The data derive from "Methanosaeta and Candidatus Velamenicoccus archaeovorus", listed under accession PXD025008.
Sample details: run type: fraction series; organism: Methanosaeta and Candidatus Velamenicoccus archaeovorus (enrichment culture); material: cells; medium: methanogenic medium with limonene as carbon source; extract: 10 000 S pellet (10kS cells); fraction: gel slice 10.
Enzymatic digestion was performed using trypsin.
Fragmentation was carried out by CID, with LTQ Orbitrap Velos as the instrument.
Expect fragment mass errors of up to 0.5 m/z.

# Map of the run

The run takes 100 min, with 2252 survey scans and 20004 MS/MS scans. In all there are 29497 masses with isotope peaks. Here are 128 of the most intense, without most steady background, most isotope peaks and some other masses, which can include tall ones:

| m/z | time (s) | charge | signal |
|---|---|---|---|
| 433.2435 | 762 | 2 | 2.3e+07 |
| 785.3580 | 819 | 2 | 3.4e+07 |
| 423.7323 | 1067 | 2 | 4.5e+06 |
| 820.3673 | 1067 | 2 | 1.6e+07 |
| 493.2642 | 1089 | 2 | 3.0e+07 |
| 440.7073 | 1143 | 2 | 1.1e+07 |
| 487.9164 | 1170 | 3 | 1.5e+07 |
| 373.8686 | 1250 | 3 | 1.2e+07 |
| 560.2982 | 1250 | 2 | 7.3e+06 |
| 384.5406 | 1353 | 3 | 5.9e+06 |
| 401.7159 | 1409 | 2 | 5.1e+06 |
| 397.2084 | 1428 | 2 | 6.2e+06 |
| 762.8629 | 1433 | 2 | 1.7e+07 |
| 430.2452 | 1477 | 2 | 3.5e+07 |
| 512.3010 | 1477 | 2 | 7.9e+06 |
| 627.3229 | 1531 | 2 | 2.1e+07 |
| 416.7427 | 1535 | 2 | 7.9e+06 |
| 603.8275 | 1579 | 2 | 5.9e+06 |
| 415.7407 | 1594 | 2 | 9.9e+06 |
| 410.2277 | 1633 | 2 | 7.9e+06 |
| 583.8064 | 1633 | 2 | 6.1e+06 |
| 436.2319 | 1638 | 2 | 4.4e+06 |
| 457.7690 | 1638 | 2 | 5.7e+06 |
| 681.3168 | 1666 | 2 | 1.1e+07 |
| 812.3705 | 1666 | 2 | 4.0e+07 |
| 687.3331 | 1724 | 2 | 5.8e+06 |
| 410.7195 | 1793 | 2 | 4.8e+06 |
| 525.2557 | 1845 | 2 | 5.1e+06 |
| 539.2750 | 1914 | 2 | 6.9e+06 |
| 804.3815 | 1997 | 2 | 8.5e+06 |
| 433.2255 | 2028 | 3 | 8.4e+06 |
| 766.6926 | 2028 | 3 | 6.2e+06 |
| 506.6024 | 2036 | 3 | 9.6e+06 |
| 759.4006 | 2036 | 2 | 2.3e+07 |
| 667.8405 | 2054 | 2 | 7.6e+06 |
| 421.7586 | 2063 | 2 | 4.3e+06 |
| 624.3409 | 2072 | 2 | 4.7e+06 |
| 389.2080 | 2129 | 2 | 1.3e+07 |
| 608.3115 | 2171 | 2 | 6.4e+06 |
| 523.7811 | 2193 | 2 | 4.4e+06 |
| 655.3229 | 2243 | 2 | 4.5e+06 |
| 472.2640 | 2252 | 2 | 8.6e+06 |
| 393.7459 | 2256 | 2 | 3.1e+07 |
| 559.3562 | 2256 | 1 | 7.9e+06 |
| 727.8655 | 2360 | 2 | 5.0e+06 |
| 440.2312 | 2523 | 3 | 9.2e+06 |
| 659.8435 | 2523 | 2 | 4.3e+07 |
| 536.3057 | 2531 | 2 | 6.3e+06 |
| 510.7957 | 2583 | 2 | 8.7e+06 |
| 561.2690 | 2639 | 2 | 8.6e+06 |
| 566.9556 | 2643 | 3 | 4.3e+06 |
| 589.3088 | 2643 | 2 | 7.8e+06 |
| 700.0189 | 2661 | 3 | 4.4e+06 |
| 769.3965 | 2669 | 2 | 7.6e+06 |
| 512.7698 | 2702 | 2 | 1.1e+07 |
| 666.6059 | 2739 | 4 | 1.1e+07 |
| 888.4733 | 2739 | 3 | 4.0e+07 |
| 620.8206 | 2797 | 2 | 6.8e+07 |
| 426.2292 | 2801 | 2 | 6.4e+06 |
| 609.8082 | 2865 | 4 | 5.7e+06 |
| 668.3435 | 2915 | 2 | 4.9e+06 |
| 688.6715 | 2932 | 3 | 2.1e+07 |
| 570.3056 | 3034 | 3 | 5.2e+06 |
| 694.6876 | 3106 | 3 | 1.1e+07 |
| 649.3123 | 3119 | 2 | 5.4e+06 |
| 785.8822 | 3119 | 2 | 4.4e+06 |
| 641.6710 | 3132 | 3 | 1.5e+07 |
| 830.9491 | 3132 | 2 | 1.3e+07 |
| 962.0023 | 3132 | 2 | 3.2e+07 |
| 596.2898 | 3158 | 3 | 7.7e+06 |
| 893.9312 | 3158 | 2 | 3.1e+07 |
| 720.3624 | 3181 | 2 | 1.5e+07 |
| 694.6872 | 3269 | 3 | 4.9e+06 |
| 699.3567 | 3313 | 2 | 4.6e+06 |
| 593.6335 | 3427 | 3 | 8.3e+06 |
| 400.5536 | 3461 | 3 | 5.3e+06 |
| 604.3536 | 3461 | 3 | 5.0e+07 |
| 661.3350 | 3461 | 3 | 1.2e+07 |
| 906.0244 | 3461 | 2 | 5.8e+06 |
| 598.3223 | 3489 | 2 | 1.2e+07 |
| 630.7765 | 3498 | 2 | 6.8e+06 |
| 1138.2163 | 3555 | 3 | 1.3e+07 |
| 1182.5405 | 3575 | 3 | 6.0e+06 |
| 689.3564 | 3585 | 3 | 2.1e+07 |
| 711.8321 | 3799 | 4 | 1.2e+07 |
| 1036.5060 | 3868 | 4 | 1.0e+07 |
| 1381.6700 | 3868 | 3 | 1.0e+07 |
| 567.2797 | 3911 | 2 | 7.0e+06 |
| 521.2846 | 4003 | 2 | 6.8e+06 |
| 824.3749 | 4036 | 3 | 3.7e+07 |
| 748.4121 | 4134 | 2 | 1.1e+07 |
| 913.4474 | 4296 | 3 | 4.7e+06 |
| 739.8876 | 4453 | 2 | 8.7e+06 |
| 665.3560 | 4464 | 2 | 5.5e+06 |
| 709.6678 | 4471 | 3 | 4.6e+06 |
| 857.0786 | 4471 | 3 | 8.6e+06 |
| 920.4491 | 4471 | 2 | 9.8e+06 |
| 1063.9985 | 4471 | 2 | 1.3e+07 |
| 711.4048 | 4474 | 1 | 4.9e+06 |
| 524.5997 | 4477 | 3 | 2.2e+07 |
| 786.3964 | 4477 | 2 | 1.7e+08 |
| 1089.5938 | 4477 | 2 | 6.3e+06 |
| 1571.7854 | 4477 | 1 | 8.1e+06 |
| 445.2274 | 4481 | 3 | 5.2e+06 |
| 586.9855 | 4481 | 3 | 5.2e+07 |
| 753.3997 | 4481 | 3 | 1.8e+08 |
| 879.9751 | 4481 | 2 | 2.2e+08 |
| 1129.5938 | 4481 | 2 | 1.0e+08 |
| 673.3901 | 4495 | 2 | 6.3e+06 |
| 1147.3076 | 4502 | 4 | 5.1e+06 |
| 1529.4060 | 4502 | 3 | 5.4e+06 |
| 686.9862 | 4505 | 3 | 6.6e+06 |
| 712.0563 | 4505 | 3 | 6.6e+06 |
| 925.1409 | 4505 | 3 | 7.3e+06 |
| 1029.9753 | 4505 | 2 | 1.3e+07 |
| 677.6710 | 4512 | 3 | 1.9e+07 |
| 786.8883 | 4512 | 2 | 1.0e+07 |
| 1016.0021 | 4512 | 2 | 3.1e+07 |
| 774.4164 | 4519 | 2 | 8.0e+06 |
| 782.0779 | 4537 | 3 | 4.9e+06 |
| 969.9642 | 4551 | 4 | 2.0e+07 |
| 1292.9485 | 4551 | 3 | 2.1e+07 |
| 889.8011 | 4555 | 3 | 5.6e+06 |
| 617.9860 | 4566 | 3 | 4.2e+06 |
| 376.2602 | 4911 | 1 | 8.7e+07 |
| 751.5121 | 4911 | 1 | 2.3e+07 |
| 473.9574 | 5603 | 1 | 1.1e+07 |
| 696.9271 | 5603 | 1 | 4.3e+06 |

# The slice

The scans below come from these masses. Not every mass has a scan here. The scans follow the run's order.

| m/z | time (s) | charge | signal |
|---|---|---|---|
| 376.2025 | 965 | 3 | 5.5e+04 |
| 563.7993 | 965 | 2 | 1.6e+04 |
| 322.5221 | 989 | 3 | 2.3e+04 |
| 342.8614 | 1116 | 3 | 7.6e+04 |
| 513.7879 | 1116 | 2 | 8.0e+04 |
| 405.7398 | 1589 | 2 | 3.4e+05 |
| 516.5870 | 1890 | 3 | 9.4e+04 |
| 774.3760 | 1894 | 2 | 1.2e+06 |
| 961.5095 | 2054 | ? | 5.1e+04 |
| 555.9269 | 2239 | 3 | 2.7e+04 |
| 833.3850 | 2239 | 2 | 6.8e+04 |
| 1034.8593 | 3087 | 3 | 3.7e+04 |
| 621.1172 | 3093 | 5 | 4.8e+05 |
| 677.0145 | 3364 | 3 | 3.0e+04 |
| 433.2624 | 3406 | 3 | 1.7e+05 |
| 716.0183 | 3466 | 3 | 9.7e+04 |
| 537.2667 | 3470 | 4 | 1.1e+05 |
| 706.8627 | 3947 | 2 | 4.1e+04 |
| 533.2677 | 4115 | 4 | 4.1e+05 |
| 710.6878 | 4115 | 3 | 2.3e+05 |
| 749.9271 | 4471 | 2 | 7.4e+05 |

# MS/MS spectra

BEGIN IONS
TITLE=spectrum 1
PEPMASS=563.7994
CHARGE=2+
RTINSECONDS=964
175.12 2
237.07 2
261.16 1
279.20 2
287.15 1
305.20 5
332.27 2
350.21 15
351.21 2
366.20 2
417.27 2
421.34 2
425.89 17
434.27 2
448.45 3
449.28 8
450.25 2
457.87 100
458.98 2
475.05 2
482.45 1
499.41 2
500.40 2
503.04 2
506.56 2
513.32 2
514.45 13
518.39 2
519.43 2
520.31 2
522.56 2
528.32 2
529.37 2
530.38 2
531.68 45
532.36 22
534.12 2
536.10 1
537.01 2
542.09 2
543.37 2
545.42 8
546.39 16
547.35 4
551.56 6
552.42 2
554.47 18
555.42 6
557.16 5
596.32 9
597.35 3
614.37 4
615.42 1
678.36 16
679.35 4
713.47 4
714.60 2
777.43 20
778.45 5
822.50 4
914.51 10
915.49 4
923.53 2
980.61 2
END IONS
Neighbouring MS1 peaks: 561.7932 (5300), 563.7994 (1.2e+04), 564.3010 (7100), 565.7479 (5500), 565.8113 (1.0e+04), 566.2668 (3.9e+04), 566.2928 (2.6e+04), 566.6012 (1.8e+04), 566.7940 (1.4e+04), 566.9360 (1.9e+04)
Proposed peptide: VLHVM[+15.9949]PETGK
Certainty: 99%
Other possibilities: nothing close
Identified fragments:
305.20,y(3)
332.27,b(3)-H2O
350.21,b(3)
351.21,b(3) M+1
421.34,a(4)
434.27,y(4)
449.28,b(4)
450.25,b(4) M+1
457.87,y(8)²⁺
513.32,y(5)-H2O
514.45,y(9)²⁺
596.32,b(5)
597.35,b(5) M+1
678.36,y(6)
679.35,y(6) M+1
777.43,y(7)
778.45,y(7) M+1
822.50,b(7)
914.51,y(8)
915.49,y(8) M+1
923.53,b(8)

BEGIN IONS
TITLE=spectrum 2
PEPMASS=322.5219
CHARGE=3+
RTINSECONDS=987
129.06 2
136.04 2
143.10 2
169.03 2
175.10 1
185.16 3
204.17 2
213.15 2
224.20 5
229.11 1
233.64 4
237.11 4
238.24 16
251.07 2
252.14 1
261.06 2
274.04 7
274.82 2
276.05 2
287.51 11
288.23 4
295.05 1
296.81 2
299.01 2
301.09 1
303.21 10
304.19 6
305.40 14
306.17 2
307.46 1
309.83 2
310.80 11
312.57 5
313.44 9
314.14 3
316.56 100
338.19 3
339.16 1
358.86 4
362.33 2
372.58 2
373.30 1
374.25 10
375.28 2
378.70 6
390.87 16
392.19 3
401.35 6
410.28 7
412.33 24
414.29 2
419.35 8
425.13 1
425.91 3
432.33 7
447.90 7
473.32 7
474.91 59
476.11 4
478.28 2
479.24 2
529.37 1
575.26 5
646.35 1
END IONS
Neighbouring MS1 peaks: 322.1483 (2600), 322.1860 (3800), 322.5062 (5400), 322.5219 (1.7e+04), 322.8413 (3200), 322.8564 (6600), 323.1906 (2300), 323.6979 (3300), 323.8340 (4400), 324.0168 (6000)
Proposed peptide: QGGIHVAVGK
Certainty: 99%
Other possibilities: nothing close
Identified fragments:
129.06,y(1)-H2O
169.03,b(2)-NH3
238.24,b(5)-H2O²⁺
303.21,y(3)
316.56,precursor-H2O³⁺
338.19,b(4)-H2O
374.25,y(4)
375.28,y(4) M+1
390.87,y(8)²⁺
419.35,y(9)²⁺
473.32,y(5)

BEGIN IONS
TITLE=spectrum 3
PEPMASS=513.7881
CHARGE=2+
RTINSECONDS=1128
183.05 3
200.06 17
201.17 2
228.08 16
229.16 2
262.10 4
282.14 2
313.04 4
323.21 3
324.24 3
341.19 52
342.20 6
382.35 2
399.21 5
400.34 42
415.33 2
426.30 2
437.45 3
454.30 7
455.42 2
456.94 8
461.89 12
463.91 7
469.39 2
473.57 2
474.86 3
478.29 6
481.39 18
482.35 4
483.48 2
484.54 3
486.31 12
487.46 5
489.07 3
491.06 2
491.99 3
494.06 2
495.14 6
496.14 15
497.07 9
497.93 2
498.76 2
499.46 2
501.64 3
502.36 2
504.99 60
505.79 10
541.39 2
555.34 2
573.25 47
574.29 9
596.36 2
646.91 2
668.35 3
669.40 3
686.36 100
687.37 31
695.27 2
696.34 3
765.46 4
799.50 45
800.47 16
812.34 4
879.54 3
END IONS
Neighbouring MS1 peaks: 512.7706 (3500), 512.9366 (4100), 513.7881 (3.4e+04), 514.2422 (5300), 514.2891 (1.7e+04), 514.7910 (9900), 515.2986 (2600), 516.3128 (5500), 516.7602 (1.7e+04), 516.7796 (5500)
Proposed peptide: NLILSSHSR
Certainty: 99%
Other possibilities: nothing close
Identified fragments:
200.06,a(2)
228.08,b(2)
262.10,y(2)
323.21,b(3)-H2O
324.24,b(3)-NH3
341.19,b(3)
399.21,y(3)
400.34,y(7)²⁺
426.30,a(4)
454.30,b(4)
455.42,b(4) M+1
456.94,y(8)²⁺
486.31,y(4)
487.46,y(4) M+1
504.99,precursor-H2O²⁺
541.39,b(5)
555.34,y(5)-H2O
573.25,y(5)
574.29,y(5) M+1
668.35,y(6)-H2O
686.36,y(6)
687.37,y(6) M+1
765.46,b(7)
799.50,y(7)
800.47,y(7) M+1

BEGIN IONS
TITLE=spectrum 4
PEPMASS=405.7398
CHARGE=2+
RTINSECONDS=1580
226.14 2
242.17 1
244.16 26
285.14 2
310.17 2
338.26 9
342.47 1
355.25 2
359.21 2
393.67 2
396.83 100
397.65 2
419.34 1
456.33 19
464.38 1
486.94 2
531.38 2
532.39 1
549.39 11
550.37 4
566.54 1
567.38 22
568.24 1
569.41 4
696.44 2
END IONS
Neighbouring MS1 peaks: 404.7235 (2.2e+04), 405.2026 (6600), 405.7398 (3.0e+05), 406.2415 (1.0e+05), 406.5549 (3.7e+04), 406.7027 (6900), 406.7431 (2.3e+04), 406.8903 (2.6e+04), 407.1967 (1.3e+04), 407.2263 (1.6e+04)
Proposed peptide: QILPDPK
Certainty: 99%
Other possibilities: nothing close
Identified fragments:
244.16,y(2)
338.26,b(3)-NH3
396.83,precursor-H2O²⁺
456.33,y(4)
549.39,b(5)-H2O
567.38,b(5)
568.24,b(5) M+1
569.41,y(5)

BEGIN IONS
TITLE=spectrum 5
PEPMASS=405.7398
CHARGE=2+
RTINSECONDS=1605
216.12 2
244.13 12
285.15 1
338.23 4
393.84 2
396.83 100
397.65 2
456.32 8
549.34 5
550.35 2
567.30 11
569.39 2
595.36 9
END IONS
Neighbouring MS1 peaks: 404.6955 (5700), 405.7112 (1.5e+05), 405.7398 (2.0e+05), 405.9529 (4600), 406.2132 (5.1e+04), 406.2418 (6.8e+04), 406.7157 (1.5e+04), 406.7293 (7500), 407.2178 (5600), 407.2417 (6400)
Same precursor as scan 4 and at about the same time. The peaks in common include that scan's b(5), y(2) and y(4).
Proposed peptide: QILPDPK
Certainty: 99%
Other possibilities: nothing close
Identified fragments:
244.13,y(2)
338.23,b(3)-NH3
396.83,precursor-H2O²⁺
456.32,y(4)
549.34,b(5)-H2O
567.30,b(5)

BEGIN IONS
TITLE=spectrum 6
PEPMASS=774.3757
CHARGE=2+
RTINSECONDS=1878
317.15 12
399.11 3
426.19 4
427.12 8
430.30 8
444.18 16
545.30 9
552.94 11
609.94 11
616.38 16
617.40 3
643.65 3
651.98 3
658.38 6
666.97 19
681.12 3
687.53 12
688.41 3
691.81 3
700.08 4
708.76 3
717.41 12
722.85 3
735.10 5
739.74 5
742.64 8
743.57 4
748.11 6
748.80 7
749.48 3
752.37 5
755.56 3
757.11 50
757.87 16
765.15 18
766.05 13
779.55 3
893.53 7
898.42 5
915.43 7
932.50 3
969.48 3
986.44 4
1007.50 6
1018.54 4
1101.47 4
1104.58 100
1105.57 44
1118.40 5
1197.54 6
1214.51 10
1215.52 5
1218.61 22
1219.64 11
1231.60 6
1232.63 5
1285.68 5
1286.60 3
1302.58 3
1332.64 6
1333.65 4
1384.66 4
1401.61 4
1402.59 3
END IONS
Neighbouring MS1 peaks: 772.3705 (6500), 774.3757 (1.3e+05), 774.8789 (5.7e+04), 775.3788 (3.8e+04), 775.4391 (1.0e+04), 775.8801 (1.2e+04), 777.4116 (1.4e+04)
Proposed peptide: NTNNPNNYADIAVK
Certainty: 99%
Other possibilities: nothing close
Identified fragments:
317.15,y(3)
426.19,b(4)-H2O
427.12,b(4)-NH3
430.30,y(4)
444.18,b(4)
545.30,y(5)
552.94,y(10)²⁺
609.94,y(11)²⁺
616.38,y(6)
617.40,y(6) M+1
666.97,y(12)²⁺
717.41,y(13)²⁺
752.37,b(7)-NH3
765.15,precursor-H2O²⁺
779.55,y(7)
893.53,y(8)
915.43,b(8)-NH3
932.50,b(8)
986.44,b(9)-NH3
1007.50,y(9)
1101.47,b(10)-NH3
1104.58,y(10)
1105.57,y(10) M+1
1118.40,b(10)
1214.51,b(11)-NH3
1215.52,b(11)-NH3 M+1
1218.61,y(11)
1219.64,y(11) M+1
1231.60,b(11)
1232.63,b(11) M+1
1285.68,b(12)-NH3
1286.60,b(12)-NH3 M+1
1302.58,b(12)
1332.64,y(12)
1333.65,y(12) M+1
1384.66,b(13)-NH3
1401.61,b(13)
1402.59,b(13) M+1

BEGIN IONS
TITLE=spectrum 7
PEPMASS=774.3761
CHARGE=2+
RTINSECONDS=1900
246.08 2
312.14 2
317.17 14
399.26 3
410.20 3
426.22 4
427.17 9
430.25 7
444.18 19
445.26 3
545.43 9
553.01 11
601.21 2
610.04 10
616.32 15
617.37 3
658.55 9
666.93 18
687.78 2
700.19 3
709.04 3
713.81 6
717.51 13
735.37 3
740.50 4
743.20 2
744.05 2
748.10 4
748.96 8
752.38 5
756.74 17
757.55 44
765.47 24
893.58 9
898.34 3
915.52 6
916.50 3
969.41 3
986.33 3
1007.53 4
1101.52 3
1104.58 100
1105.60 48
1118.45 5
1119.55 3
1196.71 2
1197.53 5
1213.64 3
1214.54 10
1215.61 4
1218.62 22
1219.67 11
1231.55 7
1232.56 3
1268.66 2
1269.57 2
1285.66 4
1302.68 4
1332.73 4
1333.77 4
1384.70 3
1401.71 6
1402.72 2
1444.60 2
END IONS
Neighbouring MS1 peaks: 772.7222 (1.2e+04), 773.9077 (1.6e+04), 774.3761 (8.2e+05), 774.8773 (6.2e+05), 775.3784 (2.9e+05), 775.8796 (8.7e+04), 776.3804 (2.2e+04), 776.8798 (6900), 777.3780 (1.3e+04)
The same precursor as scan 6 and at about the same time. The peaks in common include that scan's y(9), y(10), y(10)²⁺, y(11), y(11)²⁺, y(12), y(12)²⁺ and y(13)²⁺.
Proposed peptide: NTNNPNNYADIAVK
Certainty: 99%
Other possibilities: nothing close
Identified fragments:
246.08,y(2)
312.14,b(3)-H2O
317.17,y(3)
426.22,b(4)-H2O
427.17,b(4)-NH3
430.25,y(4)
444.18,b(4)
445.26,b(4) M+1
545.43,y(5)
553.01,y(10)²⁺
610.04,y(11)²⁺
616.32,y(6)
617.37,y(6) M+1
666.93,y(12)²⁺
717.51,y(13)²⁺
752.38,b(7)-NH3
765.47,precursor-H2O²⁺
893.58,y(8)
986.33,b(9)-NH3
1007.53,y(9)
1101.52,b(10)-NH3
1104.58,y(10)
1105.60,y(10) M+1
1118.45,b(10)
1119.55,b(10) M+1
1213.64,b(11)-H2O
1214.54,b(11)-NH3
1215.61,b(11)-NH3 M+1
1218.62,y(11)
1219.67,y(11) M+1
1231.55,b(11)
1232.56,b(11) M+1
1285.66,b(12)-NH3
1302.68,b(12)
1332.73,y(12)
1384.70,b(13)-NH3
1401.71,b(13)
1402.72,b(13) M+1

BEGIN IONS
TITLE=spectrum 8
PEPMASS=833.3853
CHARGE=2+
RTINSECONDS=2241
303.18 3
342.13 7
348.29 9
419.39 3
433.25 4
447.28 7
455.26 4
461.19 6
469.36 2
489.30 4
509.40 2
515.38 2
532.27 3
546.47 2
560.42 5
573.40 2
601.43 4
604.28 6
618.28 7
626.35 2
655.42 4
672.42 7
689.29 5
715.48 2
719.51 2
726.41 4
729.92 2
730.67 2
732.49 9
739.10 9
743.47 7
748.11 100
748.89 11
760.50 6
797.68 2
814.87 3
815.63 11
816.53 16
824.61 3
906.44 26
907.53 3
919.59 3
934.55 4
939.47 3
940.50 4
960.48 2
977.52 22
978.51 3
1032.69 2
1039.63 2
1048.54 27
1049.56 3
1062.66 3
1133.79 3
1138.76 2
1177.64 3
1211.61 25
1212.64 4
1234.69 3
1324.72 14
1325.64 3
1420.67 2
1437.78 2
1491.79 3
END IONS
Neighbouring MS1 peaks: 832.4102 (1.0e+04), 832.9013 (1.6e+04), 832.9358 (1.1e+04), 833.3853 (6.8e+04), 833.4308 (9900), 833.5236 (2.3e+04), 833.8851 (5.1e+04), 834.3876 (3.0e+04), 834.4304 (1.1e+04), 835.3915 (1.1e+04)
Proposed peptide: NNILYAAC[+71.0371]QDNEAR
Certainty: 99%
Other possibilities: nothing close
Identified fragments:
342.13,b(3)
455.26,b(4)
489.30,y(4)
601.43,b(5)-NH3
604.28,y(5)
618.28,b(5)
672.42,b(6)-NH3
689.29,b(6)
715.48,y(6)-NH3
719.51,y(12)²⁺
732.49,y(6)
743.47,b(7)-NH3
760.50,b(7)
824.61,precursor-H2O²⁺
906.44,y(7)
907.53,y(7) M+1
934.55,b(8)
960.48,y(8)-NH3
977.52,y(8)
978.51,y(8) M+1
1048.54,y(9)
1049.56,y(9) M+1
1062.66,b(9)
1177.64,b(10)
1211.61,y(10)
1212.64,y(10) M+1
1324.72,y(11)
1325.64,y(11) M+1
1437.78,y(12)
1491.79,b(13)

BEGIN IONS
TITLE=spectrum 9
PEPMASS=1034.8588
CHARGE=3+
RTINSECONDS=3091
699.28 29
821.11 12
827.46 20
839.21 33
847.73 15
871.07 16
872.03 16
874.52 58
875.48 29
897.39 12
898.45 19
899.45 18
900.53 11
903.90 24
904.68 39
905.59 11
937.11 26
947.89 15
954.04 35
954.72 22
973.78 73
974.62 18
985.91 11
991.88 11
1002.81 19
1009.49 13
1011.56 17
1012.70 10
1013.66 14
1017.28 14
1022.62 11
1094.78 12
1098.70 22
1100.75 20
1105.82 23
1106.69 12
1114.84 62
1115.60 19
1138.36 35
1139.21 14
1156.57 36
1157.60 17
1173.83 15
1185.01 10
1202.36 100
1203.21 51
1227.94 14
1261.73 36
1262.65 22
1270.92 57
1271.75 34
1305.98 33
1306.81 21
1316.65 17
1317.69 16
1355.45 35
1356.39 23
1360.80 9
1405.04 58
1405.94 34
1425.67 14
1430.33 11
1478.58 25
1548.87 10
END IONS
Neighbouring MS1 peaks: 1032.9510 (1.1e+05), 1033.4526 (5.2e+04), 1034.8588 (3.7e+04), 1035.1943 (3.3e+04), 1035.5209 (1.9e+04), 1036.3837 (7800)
Proposed peptide: LEFTAHGASIEGPDKSTVYSHPEGVVVFK with an M+1 precursor
Certainty: 99%
Other possibilities: nothing close
Identified fragments:
699.28,b(6)
821.11,b(16)²⁺
827.46,b(8)
839.21,y(15)²⁺
847.73,y(24)³⁺
874.52,y(8)
875.48,y(8) M+1
954.04,y(27)³⁺
973.78,y(18)²⁺
1002.81,b(19)²⁺
1009.49,b(10)-H2O
1011.56,y(9)
1012.70,y(9) M+1
1094.78,y(20)²⁺
1098.70,y(10)
1114.84,b(21)²⁺
1138.36,y(21)²⁺
1156.57,b(11)
1157.60,b(11) M+1
1173.83,y(22)²⁺
1202.36,y(23)²⁺
1227.94,b(23)²⁺
1261.73,y(11)
1262.65,y(11) M+1
1270.92,y(24)²⁺
1305.98,b(25)²⁺ or y(25)²⁺
1355.45,b(26)²⁺
1360.80,y(12)
1405.04,b(27)²⁺
1425.67,b(14)
1430.33,y(27)²⁺
1478.58,b(28)²⁺
1548.87,y(14)

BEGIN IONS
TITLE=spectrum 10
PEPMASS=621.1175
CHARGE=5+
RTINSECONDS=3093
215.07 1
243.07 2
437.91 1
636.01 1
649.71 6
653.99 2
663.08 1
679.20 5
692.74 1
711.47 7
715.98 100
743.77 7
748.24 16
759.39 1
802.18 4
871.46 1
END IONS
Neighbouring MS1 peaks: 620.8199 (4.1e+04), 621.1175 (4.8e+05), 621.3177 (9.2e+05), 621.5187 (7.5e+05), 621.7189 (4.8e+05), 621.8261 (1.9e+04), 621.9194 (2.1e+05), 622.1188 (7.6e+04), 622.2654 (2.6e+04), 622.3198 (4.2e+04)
Proposed peptide: LEFTAHGASIEGPDKSTVYSHPEGVVVFK
Certainty: 80%
Other possibilities: anything else - 20%
Identified fragments:
649.71,y(18)³⁺
802.18,y(23)³⁺

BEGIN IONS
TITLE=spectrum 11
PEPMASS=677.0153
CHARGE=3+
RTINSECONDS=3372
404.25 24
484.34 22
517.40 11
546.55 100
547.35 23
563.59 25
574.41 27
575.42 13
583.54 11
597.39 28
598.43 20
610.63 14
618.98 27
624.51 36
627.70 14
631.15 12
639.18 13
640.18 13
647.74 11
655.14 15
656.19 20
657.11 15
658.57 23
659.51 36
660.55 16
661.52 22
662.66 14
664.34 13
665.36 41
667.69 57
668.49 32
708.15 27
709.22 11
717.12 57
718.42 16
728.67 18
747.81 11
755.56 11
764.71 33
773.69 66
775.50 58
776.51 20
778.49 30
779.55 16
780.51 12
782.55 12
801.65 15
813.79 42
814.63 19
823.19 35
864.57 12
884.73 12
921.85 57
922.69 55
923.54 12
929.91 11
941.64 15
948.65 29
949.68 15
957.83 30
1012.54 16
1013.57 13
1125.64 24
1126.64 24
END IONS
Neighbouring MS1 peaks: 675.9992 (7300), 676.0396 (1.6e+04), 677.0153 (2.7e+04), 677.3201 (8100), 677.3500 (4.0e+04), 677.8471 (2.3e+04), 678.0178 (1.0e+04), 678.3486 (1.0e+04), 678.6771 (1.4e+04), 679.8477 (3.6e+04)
Proposed peptide: GIDVVIANAENSAGGSGITQR
Certainty: 99%
Other possibilities: nothing close
Identified fragments:
404.25,y(3)
484.34,b(5)
517.40,y(4)
574.41,y(5)
575.42,y(5) M+1
583.54,b(12)-H2O²⁺
597.39,b(6)
624.51,y(13)²⁺
661.52,y(6)
717.12,y(15)²⁺
718.42,y(7)
728.67,b(16)²⁺
773.69,y(16)²⁺
775.50,y(8)
776.51,y(8) M+1
782.55,b(8)
813.79,b(18)²⁺
823.19,y(17)²⁺

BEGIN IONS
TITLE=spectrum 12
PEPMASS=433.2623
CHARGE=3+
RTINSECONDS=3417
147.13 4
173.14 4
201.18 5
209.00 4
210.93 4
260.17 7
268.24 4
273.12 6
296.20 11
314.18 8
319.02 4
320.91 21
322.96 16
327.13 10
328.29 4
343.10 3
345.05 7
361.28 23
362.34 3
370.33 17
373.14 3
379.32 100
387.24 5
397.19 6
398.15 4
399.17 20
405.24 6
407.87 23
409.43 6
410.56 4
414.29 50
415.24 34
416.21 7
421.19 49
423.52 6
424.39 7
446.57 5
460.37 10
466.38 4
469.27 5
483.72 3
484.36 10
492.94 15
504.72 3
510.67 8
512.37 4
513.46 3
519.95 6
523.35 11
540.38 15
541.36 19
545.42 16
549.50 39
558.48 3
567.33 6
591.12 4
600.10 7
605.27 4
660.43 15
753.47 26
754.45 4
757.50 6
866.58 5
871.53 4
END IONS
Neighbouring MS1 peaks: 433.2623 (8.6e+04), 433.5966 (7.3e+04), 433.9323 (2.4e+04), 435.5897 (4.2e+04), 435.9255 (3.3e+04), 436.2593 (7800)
Proposed peptide: none found

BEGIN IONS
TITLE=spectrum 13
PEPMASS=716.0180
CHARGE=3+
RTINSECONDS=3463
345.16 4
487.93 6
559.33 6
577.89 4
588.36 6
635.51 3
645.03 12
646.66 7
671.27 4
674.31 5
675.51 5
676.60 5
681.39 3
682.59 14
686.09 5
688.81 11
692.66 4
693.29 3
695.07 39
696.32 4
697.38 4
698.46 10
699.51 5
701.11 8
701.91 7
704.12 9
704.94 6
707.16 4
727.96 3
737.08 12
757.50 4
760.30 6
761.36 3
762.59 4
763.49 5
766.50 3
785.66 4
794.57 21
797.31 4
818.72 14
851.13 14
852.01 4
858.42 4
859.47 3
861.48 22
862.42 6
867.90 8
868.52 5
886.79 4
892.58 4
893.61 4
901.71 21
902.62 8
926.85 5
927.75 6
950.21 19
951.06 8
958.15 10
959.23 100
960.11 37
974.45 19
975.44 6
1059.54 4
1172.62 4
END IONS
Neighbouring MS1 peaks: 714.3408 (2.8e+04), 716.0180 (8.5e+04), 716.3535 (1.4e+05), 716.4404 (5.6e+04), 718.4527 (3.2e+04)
Proposed peptide: TKDTLDALNSILTDM[+15.9949]HEGR
Certainty: 99%
Other possibilities: nothing close
Identified fragments:
345.16,b(3)
559.33,b(5)
645.03,y(11)²⁺
674.31,b(6)
682.59,y(18)³⁺
737.08,y(13)²⁺
760.30,y(6)
761.36,y(6) M+1
794.57,y(14)²⁺
851.13,y(15)²⁺
858.42,b(8)
861.48,y(7)
862.42,y(7) M+1
901.71,y(16)²⁺
950.21,y(17)-H2O²⁺
958.15,b(17)²⁺
959.23,y(17)²⁺
974.45,y(8)
975.44,y(8) M+1
1059.54,b(10)
1172.62,b(11)

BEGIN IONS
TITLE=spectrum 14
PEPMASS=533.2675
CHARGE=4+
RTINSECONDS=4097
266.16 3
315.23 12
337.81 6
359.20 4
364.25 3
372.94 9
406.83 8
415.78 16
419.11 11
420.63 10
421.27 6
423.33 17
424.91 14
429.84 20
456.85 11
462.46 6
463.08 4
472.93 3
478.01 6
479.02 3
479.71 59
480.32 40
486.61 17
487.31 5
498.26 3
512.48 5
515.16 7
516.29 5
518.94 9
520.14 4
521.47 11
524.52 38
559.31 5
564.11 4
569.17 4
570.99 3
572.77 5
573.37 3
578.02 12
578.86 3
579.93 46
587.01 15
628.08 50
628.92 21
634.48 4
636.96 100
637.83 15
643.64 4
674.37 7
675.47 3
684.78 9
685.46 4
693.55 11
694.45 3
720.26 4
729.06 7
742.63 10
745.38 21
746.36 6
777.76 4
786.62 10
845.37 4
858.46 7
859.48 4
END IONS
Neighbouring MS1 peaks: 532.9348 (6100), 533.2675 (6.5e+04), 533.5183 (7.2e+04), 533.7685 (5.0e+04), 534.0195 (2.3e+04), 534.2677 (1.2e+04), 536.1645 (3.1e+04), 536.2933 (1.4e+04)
Against scan 13, this peptide measures about 15.99 Da lighter. The peaks in common include that scan's b(5), b(6) and b(8). Moved by the same mass, divided by the ion's charge: that scan's y(7) to 845.37, y(11)²⁺ to 636.96, y(13)²⁺ to 729.06, y(14)²⁺ to 786.62.
Proposed peptide: TKDTLDALNSILTDMHEGR
Certainty: 99%
Other possibilities: nothing close
Identified fragments:
315.23,y(5)²⁺
423.33,y(7)²⁺
429.84,b(8)²⁺
479.71,y(8)²⁺
486.61,b(9)²⁺ or y(13)³⁺
498.26,y(4)
521.47,b(10)-H2O²⁺
524.52,y(14)³⁺
559.31,b(5)
578.02,b(11)-H2O²⁺
579.93,y(10)²⁺
587.01,b(11)²⁺
636.96,y(11)²⁺
674.37,b(6)
675.47,b(6) M+1
693.55,y(12)²⁺
729.06,y(13)²⁺
742.63,b(14)-H2O²⁺
745.38,b(7)
746.36,b(7) M+1
786.62,y(14)²⁺
845.37,y(7)
858.46,b(8)
859.48,b(8) M+1

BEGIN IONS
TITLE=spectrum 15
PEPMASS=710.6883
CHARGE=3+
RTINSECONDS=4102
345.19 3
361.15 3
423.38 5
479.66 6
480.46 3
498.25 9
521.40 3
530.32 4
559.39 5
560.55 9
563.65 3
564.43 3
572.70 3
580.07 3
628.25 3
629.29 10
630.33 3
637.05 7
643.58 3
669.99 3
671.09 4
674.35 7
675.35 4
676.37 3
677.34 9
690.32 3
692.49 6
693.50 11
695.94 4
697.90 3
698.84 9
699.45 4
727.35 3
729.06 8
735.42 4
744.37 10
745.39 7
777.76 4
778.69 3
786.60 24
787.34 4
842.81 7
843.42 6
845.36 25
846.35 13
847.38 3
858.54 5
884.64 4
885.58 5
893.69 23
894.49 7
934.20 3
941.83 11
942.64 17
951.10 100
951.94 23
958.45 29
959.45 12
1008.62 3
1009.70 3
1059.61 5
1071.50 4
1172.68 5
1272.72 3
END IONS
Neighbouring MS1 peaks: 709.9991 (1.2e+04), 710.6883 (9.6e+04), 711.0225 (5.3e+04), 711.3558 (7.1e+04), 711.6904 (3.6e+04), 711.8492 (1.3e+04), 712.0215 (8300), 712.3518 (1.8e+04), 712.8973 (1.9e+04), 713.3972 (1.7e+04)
The same neutral mass as scan 14, in a different charge state and at about the same time. The peaks in common include scan 14's b(6), b(8), y(4), y(7), y(11)²⁺, y(12)²⁺, y(13)²⁺ and y(14)²⁺.
Proposed peptide: TKDTLDALNSILTDMHEGR
Certainty: 99%
Other possibilities: nothing close
Identified fragments:
345.19,b(3)
361.15,y(3)
498.25,y(4)
530.32,b(10)²⁺
559.39,b(5)
629.29,y(5)
630.33,y(5) M+1
637.05,y(11)²⁺
674.35,b(6)
675.35,b(6) M+1
677.34,y(18)³⁺
693.50,y(12)²⁺
729.06,y(13)²⁺
744.37,y(6)
786.60,y(14)²⁺
845.36,y(7)
846.35,y(7) M+1
858.54,b(8)
885.58,b(16)²⁺
893.69,y(16)²⁺
951.10,y(17)²⁺
958.45,y(8)
959.45,y(8) M+1
1059.61,b(10)
1071.50,y(9)
1172.68,b(11)
1272.72,y(11)

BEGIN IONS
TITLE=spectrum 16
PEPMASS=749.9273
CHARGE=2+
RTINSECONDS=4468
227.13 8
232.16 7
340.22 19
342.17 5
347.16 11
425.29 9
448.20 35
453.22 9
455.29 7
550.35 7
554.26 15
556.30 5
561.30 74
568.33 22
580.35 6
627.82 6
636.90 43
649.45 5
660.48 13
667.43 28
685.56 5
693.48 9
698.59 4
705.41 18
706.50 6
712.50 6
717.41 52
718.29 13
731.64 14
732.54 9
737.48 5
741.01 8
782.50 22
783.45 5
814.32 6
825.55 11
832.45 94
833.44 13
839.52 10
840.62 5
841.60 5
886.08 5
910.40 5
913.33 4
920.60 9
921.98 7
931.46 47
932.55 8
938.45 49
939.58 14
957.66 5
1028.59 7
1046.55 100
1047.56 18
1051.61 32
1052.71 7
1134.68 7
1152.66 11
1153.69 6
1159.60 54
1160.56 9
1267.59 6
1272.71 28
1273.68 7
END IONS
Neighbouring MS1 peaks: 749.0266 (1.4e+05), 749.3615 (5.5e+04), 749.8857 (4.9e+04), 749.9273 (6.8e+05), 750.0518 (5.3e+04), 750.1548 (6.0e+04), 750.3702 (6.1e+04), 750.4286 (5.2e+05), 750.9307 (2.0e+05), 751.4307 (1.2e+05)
Proposed peptide: LLLLDVDGVLTDGR
Certainty: 99%
Other possibilities: nothing close
Identified fragments:
227.13,b(2)
232.16,y(2)
340.22,b(3)
347.16,y(3)
425.29,a(4)
448.20,y(4)
453.22,b(4)
550.35,b(5)-H2O
561.30,y(5)
568.33,b(5)
580.35,y(11)²⁺
627.82,y(12)-H2O²⁺
636.90,y(12)²⁺
649.45,b(6)-H2O
660.48,y(6)
667.43,b(6)
693.48,y(13)²⁺
717.41,y(7)
718.29,y(7) M+1
741.01,precursor-H2O²⁺
782.50,b(7)
783.45,b(7) M+1
814.32,y(8)-H2O
832.45,y(8)
833.44,y(8) M+1
839.52,b(8)
840.62,b(8) M+1
920.60,b(9)-H2O
931.46,y(9)
932.55,y(9) M+1
938.45,b(9)
939.58,b(9) M+1
1028.59,y(10)-H2O
1046.55,y(10)
1047.56,y(10) M+1
1051.61,b(10)
1052.71,b(10) M+1
1134.68,b(11)-H2O
1152.66,b(11)
1153.69,b(11) M+1
1159.60,y(11)
1160.56,y(11) M+1
1267.59,b(12)
1272.71,y(12)
1273.68,y(12) M+1

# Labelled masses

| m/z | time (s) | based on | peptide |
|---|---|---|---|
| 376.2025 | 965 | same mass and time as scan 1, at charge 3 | VLHVM[+15.9949]PETGK |
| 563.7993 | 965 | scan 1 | VLHVM[+15.9949]PETGK |
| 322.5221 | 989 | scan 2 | QGGIHVAVGK |
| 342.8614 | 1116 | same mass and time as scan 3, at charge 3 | NLILSSHSR |
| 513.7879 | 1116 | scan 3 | NLILSSHSR |
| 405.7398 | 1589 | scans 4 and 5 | QILPDPK |
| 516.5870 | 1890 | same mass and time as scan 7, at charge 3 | NTNNPNNYADIAVK |
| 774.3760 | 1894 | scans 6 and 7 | NTNNPNNYADIAVK |
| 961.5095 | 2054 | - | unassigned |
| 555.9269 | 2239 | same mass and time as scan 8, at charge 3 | NNILYAAC[+71.0371]QDNEAR |
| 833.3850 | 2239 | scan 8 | NNILYAAC[+71.0371]QDNEAR |
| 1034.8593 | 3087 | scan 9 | LEFTAHGASIEGPDKSTVYSHPEGVVVFK with an M+1 precursor |
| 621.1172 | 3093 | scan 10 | LEFTAHGASIEGPDKSTVYSHPEGVVVFK (uncertain) |
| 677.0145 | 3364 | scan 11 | GIDVVIANAENSAGGSGITQR |
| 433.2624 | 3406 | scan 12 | unassigned |
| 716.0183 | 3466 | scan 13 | TKDTLDALNSILTDM[+15.9949]HEGR |
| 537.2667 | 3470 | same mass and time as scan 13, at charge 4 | TKDTLDALNSILTDM[+15.9949]HEGR |
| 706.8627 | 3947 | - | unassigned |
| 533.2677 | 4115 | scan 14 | TKDTLDALNSILTDMHEGR |
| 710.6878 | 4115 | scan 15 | TKDTLDALNSILTDMHEGR |
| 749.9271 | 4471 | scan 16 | LLLLDVDGVLTDGR |